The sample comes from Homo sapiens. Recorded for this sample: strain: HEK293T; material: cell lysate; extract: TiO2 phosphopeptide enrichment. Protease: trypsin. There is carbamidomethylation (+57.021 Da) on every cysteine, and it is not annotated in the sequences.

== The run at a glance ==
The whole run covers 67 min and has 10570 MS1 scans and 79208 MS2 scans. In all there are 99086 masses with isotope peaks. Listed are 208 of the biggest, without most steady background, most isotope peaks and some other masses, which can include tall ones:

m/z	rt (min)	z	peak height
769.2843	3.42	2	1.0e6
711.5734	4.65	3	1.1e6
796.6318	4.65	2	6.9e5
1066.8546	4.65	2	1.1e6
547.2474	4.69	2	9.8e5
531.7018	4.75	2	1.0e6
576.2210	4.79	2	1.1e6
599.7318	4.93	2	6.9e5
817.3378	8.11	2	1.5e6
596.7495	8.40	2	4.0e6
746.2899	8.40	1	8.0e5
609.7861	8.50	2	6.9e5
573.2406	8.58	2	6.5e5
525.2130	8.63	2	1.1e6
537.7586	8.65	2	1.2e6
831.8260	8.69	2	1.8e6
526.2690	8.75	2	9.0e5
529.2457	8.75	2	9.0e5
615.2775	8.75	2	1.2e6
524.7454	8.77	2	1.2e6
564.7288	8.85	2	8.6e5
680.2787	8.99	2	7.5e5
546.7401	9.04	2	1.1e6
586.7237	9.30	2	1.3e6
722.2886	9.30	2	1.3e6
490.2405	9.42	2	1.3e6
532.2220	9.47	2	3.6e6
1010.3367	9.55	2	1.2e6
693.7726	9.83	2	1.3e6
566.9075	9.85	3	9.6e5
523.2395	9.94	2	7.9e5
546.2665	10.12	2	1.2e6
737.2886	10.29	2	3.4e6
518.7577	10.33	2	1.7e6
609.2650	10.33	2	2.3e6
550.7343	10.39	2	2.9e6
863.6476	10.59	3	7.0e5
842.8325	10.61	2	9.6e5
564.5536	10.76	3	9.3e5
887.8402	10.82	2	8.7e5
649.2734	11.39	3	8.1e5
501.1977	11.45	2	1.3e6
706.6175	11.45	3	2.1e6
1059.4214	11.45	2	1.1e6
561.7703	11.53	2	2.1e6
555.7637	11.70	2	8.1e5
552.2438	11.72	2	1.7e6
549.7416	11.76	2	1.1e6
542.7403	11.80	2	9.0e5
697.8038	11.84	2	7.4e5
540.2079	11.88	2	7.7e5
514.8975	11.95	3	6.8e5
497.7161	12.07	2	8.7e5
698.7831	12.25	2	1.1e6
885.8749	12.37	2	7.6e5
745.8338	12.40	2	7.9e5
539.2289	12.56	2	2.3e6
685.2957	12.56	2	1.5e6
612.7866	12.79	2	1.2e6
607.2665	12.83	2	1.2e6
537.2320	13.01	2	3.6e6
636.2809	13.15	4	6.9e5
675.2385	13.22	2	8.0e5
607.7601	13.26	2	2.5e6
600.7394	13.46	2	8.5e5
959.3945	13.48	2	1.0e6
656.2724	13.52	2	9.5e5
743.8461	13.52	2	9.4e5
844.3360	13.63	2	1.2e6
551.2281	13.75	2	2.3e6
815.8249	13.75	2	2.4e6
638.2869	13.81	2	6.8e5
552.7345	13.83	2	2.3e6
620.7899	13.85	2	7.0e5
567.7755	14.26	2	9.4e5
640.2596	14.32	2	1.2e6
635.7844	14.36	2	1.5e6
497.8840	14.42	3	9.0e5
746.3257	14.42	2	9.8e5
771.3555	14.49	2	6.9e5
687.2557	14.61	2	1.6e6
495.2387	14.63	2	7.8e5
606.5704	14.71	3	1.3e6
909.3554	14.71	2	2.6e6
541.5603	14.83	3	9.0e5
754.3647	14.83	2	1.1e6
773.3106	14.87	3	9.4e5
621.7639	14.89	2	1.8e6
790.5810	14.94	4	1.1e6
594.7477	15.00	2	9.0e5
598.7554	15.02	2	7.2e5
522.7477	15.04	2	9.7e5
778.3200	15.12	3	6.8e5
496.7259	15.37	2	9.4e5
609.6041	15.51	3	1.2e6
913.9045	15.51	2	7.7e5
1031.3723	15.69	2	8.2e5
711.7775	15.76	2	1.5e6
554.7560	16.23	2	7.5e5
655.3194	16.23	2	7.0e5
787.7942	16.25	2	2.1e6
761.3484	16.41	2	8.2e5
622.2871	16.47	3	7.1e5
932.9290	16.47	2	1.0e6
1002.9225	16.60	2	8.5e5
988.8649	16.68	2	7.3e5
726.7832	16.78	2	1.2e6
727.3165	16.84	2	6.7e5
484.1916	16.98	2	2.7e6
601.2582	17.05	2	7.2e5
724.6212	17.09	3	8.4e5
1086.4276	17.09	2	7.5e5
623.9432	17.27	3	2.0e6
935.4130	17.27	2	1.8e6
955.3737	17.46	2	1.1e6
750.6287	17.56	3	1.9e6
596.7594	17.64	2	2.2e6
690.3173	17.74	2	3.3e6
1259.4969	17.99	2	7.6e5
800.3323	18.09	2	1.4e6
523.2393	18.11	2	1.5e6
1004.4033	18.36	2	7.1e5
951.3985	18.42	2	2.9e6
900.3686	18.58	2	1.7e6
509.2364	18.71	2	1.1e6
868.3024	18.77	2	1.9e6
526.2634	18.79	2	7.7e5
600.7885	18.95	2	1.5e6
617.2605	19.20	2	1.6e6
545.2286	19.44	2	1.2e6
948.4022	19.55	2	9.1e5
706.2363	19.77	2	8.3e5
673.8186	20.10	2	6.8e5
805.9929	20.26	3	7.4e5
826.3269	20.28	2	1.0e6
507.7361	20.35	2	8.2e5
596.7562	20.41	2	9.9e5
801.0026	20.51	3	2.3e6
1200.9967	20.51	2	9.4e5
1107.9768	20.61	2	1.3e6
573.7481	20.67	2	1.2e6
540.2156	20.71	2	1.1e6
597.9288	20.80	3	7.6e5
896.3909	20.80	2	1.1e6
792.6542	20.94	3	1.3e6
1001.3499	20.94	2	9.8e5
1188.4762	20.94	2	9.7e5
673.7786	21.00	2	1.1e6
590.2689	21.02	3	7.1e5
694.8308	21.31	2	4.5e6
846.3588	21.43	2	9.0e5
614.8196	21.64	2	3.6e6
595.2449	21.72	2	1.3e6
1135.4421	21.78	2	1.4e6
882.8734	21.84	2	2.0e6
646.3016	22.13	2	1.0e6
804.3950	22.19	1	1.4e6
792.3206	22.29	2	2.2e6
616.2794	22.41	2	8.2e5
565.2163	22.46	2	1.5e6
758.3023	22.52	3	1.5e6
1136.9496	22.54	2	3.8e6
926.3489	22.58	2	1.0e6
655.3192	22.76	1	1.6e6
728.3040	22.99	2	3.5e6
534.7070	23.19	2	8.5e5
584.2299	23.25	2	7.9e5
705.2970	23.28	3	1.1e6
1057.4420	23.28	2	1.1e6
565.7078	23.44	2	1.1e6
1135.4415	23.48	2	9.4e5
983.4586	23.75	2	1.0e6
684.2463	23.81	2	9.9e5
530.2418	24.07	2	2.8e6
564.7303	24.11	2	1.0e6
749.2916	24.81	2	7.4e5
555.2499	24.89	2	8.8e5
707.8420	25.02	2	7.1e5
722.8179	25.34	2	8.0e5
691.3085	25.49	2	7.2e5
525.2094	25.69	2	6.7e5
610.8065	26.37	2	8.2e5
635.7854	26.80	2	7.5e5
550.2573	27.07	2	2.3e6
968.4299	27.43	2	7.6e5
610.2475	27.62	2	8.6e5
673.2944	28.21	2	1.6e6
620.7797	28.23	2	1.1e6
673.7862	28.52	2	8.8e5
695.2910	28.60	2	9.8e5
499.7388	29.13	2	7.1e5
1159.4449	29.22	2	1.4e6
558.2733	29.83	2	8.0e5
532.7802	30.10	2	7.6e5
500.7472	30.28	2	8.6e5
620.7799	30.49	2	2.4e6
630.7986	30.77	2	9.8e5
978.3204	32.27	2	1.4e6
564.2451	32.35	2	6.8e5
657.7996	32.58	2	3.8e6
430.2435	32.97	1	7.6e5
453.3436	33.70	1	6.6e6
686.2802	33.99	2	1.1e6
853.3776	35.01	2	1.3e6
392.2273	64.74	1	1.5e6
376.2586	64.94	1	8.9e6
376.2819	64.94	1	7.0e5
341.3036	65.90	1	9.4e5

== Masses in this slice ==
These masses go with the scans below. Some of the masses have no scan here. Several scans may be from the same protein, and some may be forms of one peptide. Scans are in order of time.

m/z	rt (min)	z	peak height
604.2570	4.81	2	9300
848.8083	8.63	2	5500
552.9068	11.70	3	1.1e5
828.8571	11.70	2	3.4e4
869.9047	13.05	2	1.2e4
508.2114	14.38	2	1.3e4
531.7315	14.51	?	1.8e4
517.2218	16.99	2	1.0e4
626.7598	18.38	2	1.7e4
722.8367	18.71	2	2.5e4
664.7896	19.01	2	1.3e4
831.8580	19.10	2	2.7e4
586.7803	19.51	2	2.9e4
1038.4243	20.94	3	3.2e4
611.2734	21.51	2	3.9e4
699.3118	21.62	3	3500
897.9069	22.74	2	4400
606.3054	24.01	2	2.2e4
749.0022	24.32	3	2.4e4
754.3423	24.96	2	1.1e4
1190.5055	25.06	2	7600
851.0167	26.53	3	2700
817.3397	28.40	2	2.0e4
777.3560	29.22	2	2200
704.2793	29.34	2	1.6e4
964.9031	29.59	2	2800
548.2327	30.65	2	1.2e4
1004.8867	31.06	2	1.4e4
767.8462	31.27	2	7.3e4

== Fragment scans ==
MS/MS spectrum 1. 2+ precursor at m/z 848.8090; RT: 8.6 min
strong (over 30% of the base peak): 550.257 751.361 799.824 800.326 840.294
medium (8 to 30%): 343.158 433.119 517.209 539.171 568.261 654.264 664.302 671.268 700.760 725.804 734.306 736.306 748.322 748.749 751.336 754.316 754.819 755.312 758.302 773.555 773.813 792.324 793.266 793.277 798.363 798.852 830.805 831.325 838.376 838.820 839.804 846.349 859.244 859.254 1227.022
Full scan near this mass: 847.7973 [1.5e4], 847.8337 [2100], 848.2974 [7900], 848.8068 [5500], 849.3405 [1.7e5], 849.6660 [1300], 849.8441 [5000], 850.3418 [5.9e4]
Peak annotations: 517.209 = b5-H3PO4, 550.257 = y5, 664.302 = y6, 734.306 = y7-NH3, 748.749 = y13²⁺, 751.336 = y7, 799.824 = precursor-H3PO4²⁺, 800.326 = precursor-H3PO4²⁺ iso1, 838.376 = y8, 839.804 = precursor-H2O²⁺, 840.294 = precursor-NH3²⁺, 859.254 = b7
Interpretation: ISSCS(+79.97)DESSNSNSSR
Probability: 75%
Alternative assignments: ISS(+79.97)CSDESSNSNSSR - 10%
From: Ankyrin repeat domain-containing protein 17 (ANKRD17, O75179)

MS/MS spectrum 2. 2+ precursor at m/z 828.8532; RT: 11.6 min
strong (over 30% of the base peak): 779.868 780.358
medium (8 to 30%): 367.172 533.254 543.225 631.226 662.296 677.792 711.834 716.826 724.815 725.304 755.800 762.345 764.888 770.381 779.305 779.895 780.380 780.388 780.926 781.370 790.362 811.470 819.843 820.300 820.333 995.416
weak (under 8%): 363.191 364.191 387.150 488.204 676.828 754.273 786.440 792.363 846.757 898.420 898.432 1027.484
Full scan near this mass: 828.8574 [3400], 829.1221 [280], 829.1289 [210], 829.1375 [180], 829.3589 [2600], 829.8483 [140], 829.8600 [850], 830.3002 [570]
Peak annotations: 363.191 = y3, 367.172 = b4, 387.150 = int(PSDS), 533.254 = b6-H3PO4, 631.226 = b6, 662.296 = y6, 724.815 = y13²⁺, 755.800 = b14²⁺, 779.868 = precursor-H3PO4²⁺, 790.362 = y7, 819.843 = precursor-H2O²⁺, 820.333 = precursor-NH3²⁺, 995.416 = b9
Interpretation: HASAPS(+79.97)HVQPSDSEK
Probability: 95%
From: TBC1 domain family member 4 (TBC1D4, O60343)

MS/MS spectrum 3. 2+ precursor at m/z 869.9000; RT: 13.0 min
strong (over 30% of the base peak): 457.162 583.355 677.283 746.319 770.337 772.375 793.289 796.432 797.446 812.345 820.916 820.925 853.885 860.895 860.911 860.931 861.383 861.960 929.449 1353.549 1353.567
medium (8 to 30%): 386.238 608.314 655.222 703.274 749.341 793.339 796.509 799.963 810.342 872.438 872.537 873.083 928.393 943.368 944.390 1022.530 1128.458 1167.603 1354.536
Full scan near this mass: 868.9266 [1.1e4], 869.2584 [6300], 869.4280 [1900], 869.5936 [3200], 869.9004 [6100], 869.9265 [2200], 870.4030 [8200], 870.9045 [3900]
Peak annotations: 386.238 = b4, 677.283 = y11²⁺, 796.432 = b8, 820.916 = precursor-H3PO4²⁺, 860.895 = precursor-H2O²⁺, 861.383 = precursor-NH3²⁺, 943.368 = y7, 1022.530 = b10, 1128.458 = y9, 1353.567 = y11
Interpretation: LSGKPQNAPEGY(+79.97)QNR
Probability: 90%
From: Cell division cycle protein 20 homolog (CDC20, Q12834)

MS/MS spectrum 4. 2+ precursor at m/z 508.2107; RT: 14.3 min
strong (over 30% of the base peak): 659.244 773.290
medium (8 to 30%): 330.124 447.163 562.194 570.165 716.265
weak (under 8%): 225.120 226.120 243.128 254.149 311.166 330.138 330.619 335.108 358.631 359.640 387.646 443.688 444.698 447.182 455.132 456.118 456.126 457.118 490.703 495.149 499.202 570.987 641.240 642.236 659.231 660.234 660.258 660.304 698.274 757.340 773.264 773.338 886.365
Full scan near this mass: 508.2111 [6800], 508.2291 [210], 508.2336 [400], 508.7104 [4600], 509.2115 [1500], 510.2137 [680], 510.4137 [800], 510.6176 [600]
Peak annotations: 225.120 = b2-H2O, 330.124 = y5²⁺, 358.631 = y6²⁺, 443.688 = y8²⁺, 447.163 = y3, 456.118 = int(PDY(+79.97)), 499.202 = precursor-H2O²⁺, 562.194 = y4, 641.240 = y5-H2O, 659.244 = y5, 716.265 = y6, 773.290 = y7, 886.365 = y8
Interpretation: ELGGPDY(+79.97)GK
Probability: 99%
From: Pre-mRNA-splicing factor ISY1 homolog (ISY1, Q9ULR0)

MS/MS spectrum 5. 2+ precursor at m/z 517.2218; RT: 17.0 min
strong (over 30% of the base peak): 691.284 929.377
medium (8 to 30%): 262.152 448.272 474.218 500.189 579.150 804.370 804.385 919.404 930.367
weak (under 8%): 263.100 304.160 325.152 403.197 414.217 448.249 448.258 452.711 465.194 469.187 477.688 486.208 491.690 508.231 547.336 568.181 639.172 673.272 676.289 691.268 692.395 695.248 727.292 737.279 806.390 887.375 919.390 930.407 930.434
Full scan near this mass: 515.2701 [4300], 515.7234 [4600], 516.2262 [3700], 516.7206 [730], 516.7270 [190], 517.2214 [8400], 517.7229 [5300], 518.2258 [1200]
Peak annotations: 262.152 = y2, 325.152 = b3-H2O, 448.249 = y4, 568.181 = b4-H2O, 673.272 = y5-H2O, 691.284 = y5, 804.370 = y6, 919.390 = y7
Interpretation: NDIY(+79.97)SVSR
Probability: 99%
From: ATP-dependent RNA helicase SUPV3L1, mitochondrial (SUPV3L1, Q8IYB8)

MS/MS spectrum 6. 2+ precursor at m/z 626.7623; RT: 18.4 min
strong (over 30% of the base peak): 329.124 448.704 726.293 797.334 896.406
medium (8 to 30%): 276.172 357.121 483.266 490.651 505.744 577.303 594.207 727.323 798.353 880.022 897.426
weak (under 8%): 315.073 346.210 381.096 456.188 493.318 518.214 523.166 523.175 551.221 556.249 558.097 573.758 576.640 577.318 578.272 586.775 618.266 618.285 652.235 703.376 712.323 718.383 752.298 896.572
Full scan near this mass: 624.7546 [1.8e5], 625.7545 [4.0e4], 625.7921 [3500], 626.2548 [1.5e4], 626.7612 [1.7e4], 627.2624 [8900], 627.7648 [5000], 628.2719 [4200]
Peak annotations: 315.073 = int(AY(+79.97)), 329.124 = a2, 346.210 = y4, 357.121 = b2, 381.096 = int(Y(+79.97)H), 448.704 = y8²⁺, 456.188 = b3, 483.266 = y5, 523.166 = int(AY(+79.97)HA), 726.293 = y6, 797.334 = y7, 896.406 = y8
Interpretation: Y(+79.97)IVAY(+79.97)HAAGK
Probability: 99%
From: Pseudouridylate synthase 7 homolog (PUS7, Q96PZ0)

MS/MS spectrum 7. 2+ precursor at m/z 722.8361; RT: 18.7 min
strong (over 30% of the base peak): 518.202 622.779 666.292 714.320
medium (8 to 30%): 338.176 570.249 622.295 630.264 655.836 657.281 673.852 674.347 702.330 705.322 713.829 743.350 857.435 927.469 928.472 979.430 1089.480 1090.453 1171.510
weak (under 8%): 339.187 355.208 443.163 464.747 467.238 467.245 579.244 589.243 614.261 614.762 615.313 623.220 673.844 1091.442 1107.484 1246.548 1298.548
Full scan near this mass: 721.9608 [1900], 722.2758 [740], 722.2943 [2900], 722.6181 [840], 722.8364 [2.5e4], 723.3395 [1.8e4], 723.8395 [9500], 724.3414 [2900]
Peak annotations: 338.176 = b3, 518.202 = y3, 589.243 = y4, 614.261 = y9-NH3²⁺, 614.762 = y9-NH3²⁺ iso1, 622.779 = y9²⁺, 657.281 = y10-H2O²⁺, 666.292 = y10²⁺, 673.844 = precursor-H3PO4²⁺, 702.330 = y5, 713.829 = precursor-H2O²⁺, 714.320 = precursor-NH3²⁺, 743.350 = b6, 927.469 = b8, 979.430 = y7, 1090.453 = y8-NH3, 1107.484 = y8, 1298.548 = b10
Interpretation: ISHQNYIAY(+79.97)QK
Probability: 99%
From: Ubiquitin carboxyl-terminal hydrolase 48 (USP48, Q86UV5)

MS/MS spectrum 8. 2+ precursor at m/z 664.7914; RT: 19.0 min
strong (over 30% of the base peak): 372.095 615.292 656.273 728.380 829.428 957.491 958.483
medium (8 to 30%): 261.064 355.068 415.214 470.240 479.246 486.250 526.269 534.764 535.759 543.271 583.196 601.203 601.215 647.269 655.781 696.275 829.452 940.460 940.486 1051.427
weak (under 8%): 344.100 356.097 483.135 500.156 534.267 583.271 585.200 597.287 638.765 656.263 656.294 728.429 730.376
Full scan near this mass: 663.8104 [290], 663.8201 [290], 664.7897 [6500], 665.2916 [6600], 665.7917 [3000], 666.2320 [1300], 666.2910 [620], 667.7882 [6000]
Peak annotations: 344.100 = a2, 355.068 = b2-NH3, 372.095 = b2, 415.214 = y3, 470.240 = y8-H2O²⁺, 479.246 = y8²⁺, 483.135 = b3-NH3, 486.250 = y4, 500.156 = b3, 534.267 = y9-H2O²⁺, 534.764 = y9-NH3²⁺, 543.271 = y9²⁺, 583.196 = b4-H2O, 597.287 = y5-H2O, 601.203 = b4, 615.292 = y5, 655.781 = precursor-H2O²⁺, 656.273 = precursor-NH3²⁺, 696.275 = b5-H2O, 728.380 = y6, 829.428 = y7, 940.460 = y8-NH3, 957.491 = y8, 1051.427 = b8
Interpretation: Y(+79.97)QQTLEAHMK
Probability: 99%
From: Zinc finger homeobox protein 4 (ZFHX4, Q86UP3) (or a close relative)

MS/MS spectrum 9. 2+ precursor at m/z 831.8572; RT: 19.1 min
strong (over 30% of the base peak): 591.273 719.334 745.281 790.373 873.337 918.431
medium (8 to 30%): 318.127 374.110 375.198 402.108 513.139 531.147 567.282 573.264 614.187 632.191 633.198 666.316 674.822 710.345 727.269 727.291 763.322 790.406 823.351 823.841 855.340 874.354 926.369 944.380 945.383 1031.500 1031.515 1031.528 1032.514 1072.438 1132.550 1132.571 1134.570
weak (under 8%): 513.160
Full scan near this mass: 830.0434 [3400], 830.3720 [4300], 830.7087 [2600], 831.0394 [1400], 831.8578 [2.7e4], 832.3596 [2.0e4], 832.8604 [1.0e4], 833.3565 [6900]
Peak annotations: 374.110 = a3, 375.198 = y3, 402.108 = b3, 513.139 = b4-H2O, 531.147 = b4, 573.264 = y5-H2O, 591.273 = y5, 614.187 = b5-H2O, 632.191 = b5, 666.316 = y12-NH3²⁺, 674.822 = y12²⁺, 710.345 = y13²⁺, 719.334 = y6, 727.269 = b6-H2O, 745.281 = b6, 790.373 = y7, 823.351 = precursor-NH3²⁺, 855.340 = b7-H2O, 873.337 = b7, 918.431 = y8, 926.369 = b8-H2O, 944.380 = b8, 1031.515 = y9, 1072.438 = b9, 1132.550 = y10
Interpretation: Y(+79.97)ASETLQAQSEEAR
Probability: 99%
From: Pre-mRNA-splicing factor ISY1 homolog (ISY1, Q9ULR0)

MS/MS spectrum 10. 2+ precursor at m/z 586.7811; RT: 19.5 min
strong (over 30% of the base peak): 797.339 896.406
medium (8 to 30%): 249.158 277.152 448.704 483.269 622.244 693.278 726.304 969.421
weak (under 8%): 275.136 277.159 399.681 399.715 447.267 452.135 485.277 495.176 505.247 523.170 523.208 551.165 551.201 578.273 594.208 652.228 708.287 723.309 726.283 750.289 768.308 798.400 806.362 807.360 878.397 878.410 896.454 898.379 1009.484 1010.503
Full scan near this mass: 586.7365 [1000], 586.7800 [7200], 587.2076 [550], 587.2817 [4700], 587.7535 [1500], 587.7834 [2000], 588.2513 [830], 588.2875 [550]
Compared with scan 6, the neutral mass is about 79.96 Da lighter. Shared peaks include scan 6's y5, y6, y7, y8 and y8²⁺. Shifted by that mass: scan 6's b2 to 277.152.
Peak annotations: 249.158 = a2, 277.152 = b2, 447.267 = b4, 448.704 = y8²⁺, 452.135 = int(AY(+79.97)H), 483.269 = y5, 505.247 = y9²⁺, 523.170 = int(AY(+79.97)HA), 551.201 = int(VAY(+79.97)H), 578.273 = precursor-NH3²⁺, 726.304 = y6, 797.339 = y7, 896.406 = y8, 898.379 = b7, 969.421 = b8, 1009.484 = y9
Interpretation: YIVAY(+79.97)HAAGK
Probability: 99%
From: Pseudouridylate synthase 7 homolog (PUS7, Q96PZ0)

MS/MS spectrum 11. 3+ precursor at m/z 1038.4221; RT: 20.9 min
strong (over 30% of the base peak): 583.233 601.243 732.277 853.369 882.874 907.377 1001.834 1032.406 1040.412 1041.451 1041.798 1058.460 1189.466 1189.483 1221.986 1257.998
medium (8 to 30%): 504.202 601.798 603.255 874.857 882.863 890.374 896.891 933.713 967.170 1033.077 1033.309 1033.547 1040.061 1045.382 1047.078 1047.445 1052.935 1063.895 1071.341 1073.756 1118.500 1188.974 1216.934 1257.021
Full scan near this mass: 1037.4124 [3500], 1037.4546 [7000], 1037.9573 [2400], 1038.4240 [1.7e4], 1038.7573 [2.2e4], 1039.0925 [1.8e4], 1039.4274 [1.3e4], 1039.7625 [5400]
Peak annotations: 583.233 = b6-H2O, 601.243 = b6, 1032.406 = precursor-H2O³⁺, 1257.021 = y23²⁺
Interpretation: EDAEGVAAEEEQEGDS(+79.97)GEQETGATDARPR
Probability: 25%
Alternative assignments: EDAEGVAAEEEQEGDSGEQETGAT(+79.97)DARPR - 15%; EDAEGVAAEEEQEGDSGEQET(+79.97)GATDARPR - 15%
From: DnaJ homolog subfamily C member 1 (DNAJC1, Q96KC8), if the peptide is right

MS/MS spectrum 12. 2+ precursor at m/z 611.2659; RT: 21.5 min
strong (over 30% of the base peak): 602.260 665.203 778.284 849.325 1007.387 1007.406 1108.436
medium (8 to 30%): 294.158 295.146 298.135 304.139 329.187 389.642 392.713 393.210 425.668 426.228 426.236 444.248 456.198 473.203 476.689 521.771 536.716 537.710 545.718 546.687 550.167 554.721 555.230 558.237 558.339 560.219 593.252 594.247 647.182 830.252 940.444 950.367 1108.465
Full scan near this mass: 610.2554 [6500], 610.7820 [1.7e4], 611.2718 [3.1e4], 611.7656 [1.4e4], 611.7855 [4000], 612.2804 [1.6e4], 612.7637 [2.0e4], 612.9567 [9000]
Peak annotations: 389.642 = y5²⁺, 426.236 = b5-H2O, 444.248 = b5, 545.718 = y9-H2O²⁺, 550.167 = y3, 554.721 = y9²⁺, 602.260 = precursor-H2O²⁺, 647.182 = y4-H2O, 665.203 = y4, 778.284 = y5, 849.325 = y6, 950.367 = y7, 1007.387 = y8, 1108.436 = y9
Interpretation: LTGTAIDCY(+79.97)K
Probability: 99%
From: Pre-mRNA-splicing factor 38A (PRPF38A, Q8NAV1)

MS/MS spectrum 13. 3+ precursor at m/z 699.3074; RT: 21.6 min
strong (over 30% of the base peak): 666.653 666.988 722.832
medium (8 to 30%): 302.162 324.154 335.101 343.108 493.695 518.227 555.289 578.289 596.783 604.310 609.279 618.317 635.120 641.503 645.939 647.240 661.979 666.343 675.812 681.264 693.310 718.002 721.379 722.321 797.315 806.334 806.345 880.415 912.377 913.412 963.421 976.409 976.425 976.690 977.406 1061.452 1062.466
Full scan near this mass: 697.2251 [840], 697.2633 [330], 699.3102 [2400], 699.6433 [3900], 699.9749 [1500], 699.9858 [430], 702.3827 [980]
Peak annotations: 518.227 = b8²⁺, 555.289 = b5-H3PO4, 609.279 = y9²⁺, 666.653 = precursor-H3PO4³⁺, 666.988 = precursor-H3PO4³⁺ iso1, 675.812 = b11²⁺, 693.310 = precursor-H2O³⁺, 722.321 = y11²⁺, 797.315 = b12²⁺, 1061.452 = y8
Interpretation: SRIES(+79.97)PERTDVY(+79.97)VEQK
Probability: 60%
Alternative assignments: S(+79.97)RIESPERTDVY(+79.97)VEQK - 20%; SRIES(+79.97)PERT(+79.97)DVYVEQK - 10%
From: Zinc finger and BTB domain-containing protein 34 (ZBTB34, Q8NCN2)

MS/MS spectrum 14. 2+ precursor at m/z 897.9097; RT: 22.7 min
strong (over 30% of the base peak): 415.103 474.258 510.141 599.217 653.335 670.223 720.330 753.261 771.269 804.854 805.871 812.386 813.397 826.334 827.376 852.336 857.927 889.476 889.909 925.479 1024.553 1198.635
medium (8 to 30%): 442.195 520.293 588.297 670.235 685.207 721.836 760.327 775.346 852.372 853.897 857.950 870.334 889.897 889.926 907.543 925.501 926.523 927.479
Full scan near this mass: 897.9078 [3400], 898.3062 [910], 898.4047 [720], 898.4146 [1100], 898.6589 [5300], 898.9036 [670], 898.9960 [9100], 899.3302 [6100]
Peak annotations: 670.235 = b5, 812.386 = y6, 852.336 = b7-H2O, 925.479 = y7
Interpretation: DEDFYSILSLNS(+79.97)RR
Probability: 40%
Alternative assignments: DEDFYSILS(+79.97)LNSRR - 15%
From: Probable E3 ubiquitin-protein ligase MARCHF10 (MARCHF10, Q8NA82), if the peptide is right

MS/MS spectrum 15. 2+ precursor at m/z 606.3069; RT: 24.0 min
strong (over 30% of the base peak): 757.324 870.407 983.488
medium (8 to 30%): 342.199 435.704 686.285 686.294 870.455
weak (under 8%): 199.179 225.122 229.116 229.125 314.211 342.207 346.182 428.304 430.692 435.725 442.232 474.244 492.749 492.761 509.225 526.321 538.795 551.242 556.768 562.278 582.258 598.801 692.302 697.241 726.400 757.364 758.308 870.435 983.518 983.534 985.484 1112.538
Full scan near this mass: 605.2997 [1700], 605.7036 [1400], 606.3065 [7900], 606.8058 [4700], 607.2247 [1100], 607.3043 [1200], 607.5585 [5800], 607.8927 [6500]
Peak annotations: no ion series assigned
Interpretation: not identified

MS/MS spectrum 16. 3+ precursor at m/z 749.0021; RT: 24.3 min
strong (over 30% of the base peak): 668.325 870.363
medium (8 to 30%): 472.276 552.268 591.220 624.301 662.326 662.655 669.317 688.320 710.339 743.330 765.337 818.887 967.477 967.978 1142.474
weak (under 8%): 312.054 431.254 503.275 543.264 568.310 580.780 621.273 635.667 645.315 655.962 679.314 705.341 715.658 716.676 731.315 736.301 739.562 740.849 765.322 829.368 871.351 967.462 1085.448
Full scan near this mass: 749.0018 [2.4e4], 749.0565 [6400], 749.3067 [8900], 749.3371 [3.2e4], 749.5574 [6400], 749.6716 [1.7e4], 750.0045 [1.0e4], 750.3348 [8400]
Peak annotations: 312.054 = b3, 472.276 = y4, 503.275 = b10-H3PO4²⁺, 543.264 = b10-H2O²⁺, 552.268 = b10²⁺, 580.780 = b11²⁺, 591.220 = b6-H2O, 621.273 = y5-H2O, 624.301 = b12²⁺, 645.315 = y18³⁺, 679.314 = b13-H2O²⁺, 688.320 = b13²⁺, 740.849 = y14²⁺, 743.330 = precursor-NH3³⁺, 765.322 = b7, 818.887 = y15²⁺, 870.363 = y8, 967.477 = y18²⁺, 967.978 = y18²⁺ iso1, 1085.448 = y10, 1142.474 = y11
Interpretation: GSS(+79.97)PSIRPIQGSQGSSS(+79.97)PVEK
Probability: 55%
Alternative assignments: GSS(+79.97)PSIRPIQGSQGSS(+79.97)SPVEK - 10%; GS(+79.97)SPSIRPIQGSQGSSS(+79.97)PVEK - 10%; GSS(+79.97)PSIRPIQGSQGS(+79.97)SSPVEK - 5%
From: Ubiquitin carboxyl-terminal hydrolase BAP1 (BAP1, Q92560)

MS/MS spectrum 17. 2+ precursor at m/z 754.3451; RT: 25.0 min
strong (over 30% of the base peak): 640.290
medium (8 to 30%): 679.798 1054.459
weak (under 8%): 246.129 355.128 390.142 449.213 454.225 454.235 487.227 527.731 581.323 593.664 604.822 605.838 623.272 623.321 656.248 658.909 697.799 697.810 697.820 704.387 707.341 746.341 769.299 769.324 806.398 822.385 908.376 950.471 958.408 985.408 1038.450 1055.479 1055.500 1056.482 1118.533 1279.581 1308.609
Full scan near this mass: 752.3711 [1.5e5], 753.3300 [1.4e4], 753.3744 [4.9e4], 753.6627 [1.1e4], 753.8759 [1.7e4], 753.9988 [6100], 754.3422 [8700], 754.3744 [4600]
Peak annotations: 390.142 = y2, 454.225 = b4, 527.731 = y8²⁺, 640.290 = y10²⁺, 656.248 = y4, 697.799 = y11²⁺, 769.324 = y5, 1054.459 = y8, 1118.533 = b10, 1279.581 = y10
Interpretation: IDPQPTSLEHY(+79.97)K
Probability: 99%
From: Zinc finger homeobox protein 4 (ZFHX4, Q86UP3)

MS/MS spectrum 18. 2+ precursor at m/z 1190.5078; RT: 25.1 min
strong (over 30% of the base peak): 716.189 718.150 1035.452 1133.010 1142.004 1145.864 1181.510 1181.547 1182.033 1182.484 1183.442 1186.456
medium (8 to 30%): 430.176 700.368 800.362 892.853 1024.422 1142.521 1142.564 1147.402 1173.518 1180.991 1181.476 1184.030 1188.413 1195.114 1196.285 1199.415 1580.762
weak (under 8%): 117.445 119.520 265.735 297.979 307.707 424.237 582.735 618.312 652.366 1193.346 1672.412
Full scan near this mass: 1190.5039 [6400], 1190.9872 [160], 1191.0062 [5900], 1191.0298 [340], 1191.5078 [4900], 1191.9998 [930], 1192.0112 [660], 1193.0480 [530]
Peak annotations: 430.176 = b3, 700.368 = y7, 800.362 = b7, 1181.510 = precursor-H2O²⁺
Interpretation: EHYPVSSPSS(+79.97)PS(+79.97)PPAQPGGVSR
Probability: 25%
Alternative assignments: EHYPVSSPS(+79.97)SPS(+79.97)PPAQPGGVSR - 15%; EHYPVSSPS(+79.97)S(+79.97)PSPPAQPGGVSR - 10%
From: Ankyrin repeat domain-containing protein 17 (ANKRD17, O75179), if the peptide is right

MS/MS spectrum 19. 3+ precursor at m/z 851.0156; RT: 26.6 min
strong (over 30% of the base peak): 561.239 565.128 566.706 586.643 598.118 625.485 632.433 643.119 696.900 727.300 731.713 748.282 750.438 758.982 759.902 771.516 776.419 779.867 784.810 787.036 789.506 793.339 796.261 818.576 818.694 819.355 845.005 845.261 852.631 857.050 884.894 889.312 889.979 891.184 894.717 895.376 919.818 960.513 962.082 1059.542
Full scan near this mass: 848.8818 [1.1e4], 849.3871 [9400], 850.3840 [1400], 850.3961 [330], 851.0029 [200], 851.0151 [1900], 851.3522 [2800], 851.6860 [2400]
Peak annotations: no ion series assigned
Interpretation: not identified

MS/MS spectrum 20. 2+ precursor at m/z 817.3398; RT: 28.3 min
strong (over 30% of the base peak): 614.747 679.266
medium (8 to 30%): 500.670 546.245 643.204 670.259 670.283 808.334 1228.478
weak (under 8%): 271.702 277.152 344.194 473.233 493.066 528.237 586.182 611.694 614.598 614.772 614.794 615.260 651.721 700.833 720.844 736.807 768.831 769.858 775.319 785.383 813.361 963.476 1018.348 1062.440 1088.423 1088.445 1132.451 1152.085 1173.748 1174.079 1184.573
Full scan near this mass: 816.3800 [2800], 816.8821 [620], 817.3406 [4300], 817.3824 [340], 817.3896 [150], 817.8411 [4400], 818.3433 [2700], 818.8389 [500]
Peak annotations: 277.152 = b2, 500.670 = y6-H2O²⁺, 528.237 = y3-H2O, 546.245 = y3, 614.747 = y8²⁺, 670.259 = y9-H2O²⁺, 679.266 = y9²⁺, 775.319 = y5, 808.334 = precursor-H2O²⁺, 1018.348 = y6, 1088.423 = b8, 1228.478 = y8
Interpretation: YLEPLY(+79.97)NDY(+79.97)RK
Probability: 99%
From: Pre-mRNA-splicing factor 38A (PRPF38A, Q8NAV1)

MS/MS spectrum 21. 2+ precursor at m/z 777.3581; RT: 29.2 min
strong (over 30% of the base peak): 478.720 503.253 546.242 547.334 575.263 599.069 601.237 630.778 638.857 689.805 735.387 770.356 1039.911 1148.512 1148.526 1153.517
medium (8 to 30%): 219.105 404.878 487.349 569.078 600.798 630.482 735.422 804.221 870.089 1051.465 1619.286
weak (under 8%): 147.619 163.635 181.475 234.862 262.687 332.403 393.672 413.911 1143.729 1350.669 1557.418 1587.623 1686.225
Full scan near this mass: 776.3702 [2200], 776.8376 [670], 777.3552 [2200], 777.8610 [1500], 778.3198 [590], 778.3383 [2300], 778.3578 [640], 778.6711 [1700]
Peak annotations: 503.253 = b4, 546.242 = y3, 630.778 = y9-NH3²⁺, 1051.465 = y7, 1148.512 = y8
Interpretation: YLEPLYNDY(+79.97)RK
Probability: 90%
From: Pre-mRNA-splicing factor 38A (PRPF38A, Q8NAV1)

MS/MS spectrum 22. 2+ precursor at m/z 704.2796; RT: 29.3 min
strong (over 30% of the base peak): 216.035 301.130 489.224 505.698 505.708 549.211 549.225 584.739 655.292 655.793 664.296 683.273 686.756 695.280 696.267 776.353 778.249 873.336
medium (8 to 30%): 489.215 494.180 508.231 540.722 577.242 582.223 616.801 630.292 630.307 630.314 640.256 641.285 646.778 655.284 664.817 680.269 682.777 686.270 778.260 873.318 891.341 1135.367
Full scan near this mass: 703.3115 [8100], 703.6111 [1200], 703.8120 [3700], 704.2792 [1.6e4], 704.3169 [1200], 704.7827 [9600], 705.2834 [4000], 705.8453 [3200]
Peak annotations: 494.180 = int(HY(+79.97)L), 505.698 = y6²⁺, 549.211 = y7²⁺, 584.739 = y8²⁺, 630.307 = y4, 640.256 = y9-NH3²⁺, 655.292 = precursor-H3PO4²⁺, 655.793 = precursor-H3PO4²⁺ iso1, 695.280 = precursor-H2O²⁺, 778.260 = b6, 873.336 = y5, 891.341 = b7
Interpretation: (-17.03)-QQASHY(+79.97)LY(+79.97)VR
Probability: 99%
From: Ribosomal RNA-processing protein 7 homolog A (RRP7A, Q9Y3A4)

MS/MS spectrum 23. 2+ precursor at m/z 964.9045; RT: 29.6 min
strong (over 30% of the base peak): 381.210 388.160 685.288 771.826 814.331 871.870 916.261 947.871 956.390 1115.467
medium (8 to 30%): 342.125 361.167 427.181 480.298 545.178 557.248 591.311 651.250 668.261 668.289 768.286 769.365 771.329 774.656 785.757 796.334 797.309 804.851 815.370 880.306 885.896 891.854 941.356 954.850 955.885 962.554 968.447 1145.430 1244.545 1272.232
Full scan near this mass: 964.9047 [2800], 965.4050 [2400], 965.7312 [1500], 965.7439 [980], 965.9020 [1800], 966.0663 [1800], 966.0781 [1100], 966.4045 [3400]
Peak annotations: 381.210 = y3, 388.160 = b3, 427.181 = int(PAEE), 591.311 = y5-H2O, 668.261 = b6-NH3, 685.288 = b6, 769.365 = y6, 771.329 = y14²⁺, 796.334 = b7-H2O, 797.309 = b7-NH3, 814.331 = b7, 871.870 = y16²⁺, 941.356 = b9-NH3, 955.885 = precursor-H2O²⁺, 956.390 = precursor-NH3²⁺, 1115.467 = y10
Interpretation: WNSPAEEGSSDCEVFSK
Probability: 90%
From: Heat shock 70 kDa protein 4 (HSPA4, P34932)

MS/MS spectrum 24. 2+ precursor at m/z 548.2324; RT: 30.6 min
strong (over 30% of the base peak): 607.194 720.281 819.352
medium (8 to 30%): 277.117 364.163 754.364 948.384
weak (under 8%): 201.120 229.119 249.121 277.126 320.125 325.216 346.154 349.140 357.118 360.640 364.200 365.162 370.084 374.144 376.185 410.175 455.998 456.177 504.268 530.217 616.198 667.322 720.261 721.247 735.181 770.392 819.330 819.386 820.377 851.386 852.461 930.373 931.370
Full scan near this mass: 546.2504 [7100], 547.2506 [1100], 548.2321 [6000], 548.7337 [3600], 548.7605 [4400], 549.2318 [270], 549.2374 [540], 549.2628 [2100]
Peak annotations: 229.119 = int(EV), 249.121 = a2, 277.117 = b2, 346.154 = y3-H2O, 357.118 = int(LY(+79.97)), 360.640 = y5²⁺, 364.163 = y3, 376.185 = b3, 410.175 = y6²⁺, 607.194 = y4, 720.281 = y5, 930.373 = y7-H2O, 931.370 = y7-H2O iso1, 948.384 = y7
Interpretation: FEVLY(+79.97)CGK
Probability: 99%
From: TBC1 domain family member 4 (TBC1D4, O60343)

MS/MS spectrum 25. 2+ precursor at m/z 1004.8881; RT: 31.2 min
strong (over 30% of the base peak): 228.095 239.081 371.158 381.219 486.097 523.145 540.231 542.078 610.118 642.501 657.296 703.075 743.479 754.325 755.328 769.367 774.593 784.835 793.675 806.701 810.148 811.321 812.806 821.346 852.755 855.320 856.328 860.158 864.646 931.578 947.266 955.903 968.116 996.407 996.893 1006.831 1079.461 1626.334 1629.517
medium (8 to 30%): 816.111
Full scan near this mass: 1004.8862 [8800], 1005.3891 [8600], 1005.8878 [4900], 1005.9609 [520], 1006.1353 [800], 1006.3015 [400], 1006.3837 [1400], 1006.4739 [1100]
Peak annotations: 381.219 = y3, 769.367 = y6, 955.903 = precursor-H3PO4²⁺
Interpretation: WNS(+79.97)PAEEGSSDCEVFSK
Probability: 35%
Alternative assignments: WNSPAEEGS(+79.97)SDCEVFSK - 15%; WNSPAEEGSS(+79.97)DCEVFSK - 5%
From: Heat shock 70 kDa protein 4 (HSPA4, P34932), if the peptide is right

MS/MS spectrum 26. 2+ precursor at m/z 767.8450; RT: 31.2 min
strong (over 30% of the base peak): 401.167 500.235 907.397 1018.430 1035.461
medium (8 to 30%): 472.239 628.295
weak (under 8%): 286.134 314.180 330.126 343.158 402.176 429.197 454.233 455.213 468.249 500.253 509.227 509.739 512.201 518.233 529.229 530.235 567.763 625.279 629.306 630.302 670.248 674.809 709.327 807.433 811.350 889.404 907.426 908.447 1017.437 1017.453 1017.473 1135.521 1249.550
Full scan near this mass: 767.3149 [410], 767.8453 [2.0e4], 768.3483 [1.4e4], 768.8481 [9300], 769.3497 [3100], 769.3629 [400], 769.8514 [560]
Peak annotations: 401.167 = b4, 429.197 = int(DVDV), 472.239 = a5, 500.235 = b5, 509.227 = y8-H2O²⁺, 518.233 = y8²⁺, 567.763 = y9²⁺, 625.279 = y10²⁺, 628.295 = b6, 674.809 = y11²⁺, 907.397 = y7, 1017.437 = y8-H2O, 1018.430 = y8-NH3, 1035.461 = y8, 1249.550 = y10
Interpretation: ADVDVQPY(+79.97)AFTTK
Probability: 90%
From: GTP-binding protein 4 (GTPBP4, Q9BZE4)

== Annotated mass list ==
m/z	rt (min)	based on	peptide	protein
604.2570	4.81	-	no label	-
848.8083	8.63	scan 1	ISSCS(+79.97)DESSNSNSSR (site uncertain)	ANKRD17
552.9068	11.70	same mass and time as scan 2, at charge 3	HASAPS(+79.97)HVQPSDSEK	TBC1D4
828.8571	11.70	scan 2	HASAPS(+79.97)HVQPSDSEK	TBC1D4
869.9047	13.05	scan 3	LSGKPQNAPEGY(+79.97)QNR	CDC20
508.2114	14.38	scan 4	ELGGPDY(+79.97)GK	ISY1
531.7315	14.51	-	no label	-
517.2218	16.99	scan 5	NDIY(+79.97)SVSR	SUPV3L1
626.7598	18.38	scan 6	Y(+79.97)IVAY(+79.97)HAAGK	PUS7
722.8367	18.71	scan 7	ISHQNYIAY(+79.97)QK	USP48
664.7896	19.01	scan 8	Y(+79.97)QQTLEAHMK	ZFHX4 (or a close relative)
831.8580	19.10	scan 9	Y(+79.97)ASETLQAQSEEAR	ISY1
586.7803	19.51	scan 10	YIVAY(+79.97)HAAGK	PUS7
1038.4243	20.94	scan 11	EDAEGVAAEEEQEGDS(+79.97)GEQETGATDARPR (only a guess)	DNAJC1, if the peptide is right
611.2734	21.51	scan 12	LTGTAIDCY(+79.97)K	PRPF38A
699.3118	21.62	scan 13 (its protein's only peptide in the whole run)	SRIES(+79.97)PERTDVY(+79.97)VEQK (site uncertain)	ZBTB34 (rests on one peptide)
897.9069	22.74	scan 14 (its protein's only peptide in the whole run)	DEDFYSILSLNS(+79.97)RR (only a guess)	MARCHF10, if the peptide is right (rests on one peptide)
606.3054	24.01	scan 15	no label	-
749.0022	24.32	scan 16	GSS(+79.97)PSIRPIQGSQGSSS(+79.97)PVEK (site uncertain)	BAP1
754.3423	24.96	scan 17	IDPQPTSLEHY(+79.97)K	ZFHX4
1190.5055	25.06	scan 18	EHYPVSSPSS(+79.97)PS(+79.97)PPAQPGGVSR (only a guess)	ANKRD17, if the peptide is right
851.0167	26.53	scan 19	no label	-
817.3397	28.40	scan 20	YLEPLY(+79.97)NDY(+79.97)RK	PRPF38A
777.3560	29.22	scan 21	YLEPLYNDY(+79.97)RK	PRPF38A
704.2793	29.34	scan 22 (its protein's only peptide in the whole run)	(-17.03)-QQASHY(+79.97)LY(+79.97)VR	RRP7A (rests on one peptide)
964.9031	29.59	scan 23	WNSPAEEGSSDCEVFSK	HSPA4
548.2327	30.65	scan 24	FEVLY(+79.97)CGK	TBC1D4
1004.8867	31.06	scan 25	WNS(+79.97)PAEEGSSDCEVFSK (only a guess)	HSPA4, if the peptide is right
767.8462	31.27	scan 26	ADVDVQPY(+79.97)AFTTK	GTPBP4

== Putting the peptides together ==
- Scans 2 and 24: 2 peptides of TBC1 domain family member 4 (TBC1D4, O60343). These scans cover residues 202-209 and 339-353 of its 1298 residues.
- Scans 4 and 9: 2 peptides of Pre-mRNA-splicing factor ISY1 homolog (ISY1, Q9ULR0). These scans cover residues 93-101 and 267-280 of its 285 residues.
- Scans 8 and 17: 2 peptides of Zinc finger homeobox protein 4 (ZFHX4, Q86UP3). These scans cover residues 655-664 and 2163-2174 of its 3567 residues. 1 of the peptides could also come from a close relative.
- Scans 12, 20 and 21: 2 peptides of Pre-mRNA-splicing factor 38A (PRPF38A, Q8NAV1). These scans cover residues 109-129 of its 312 residues.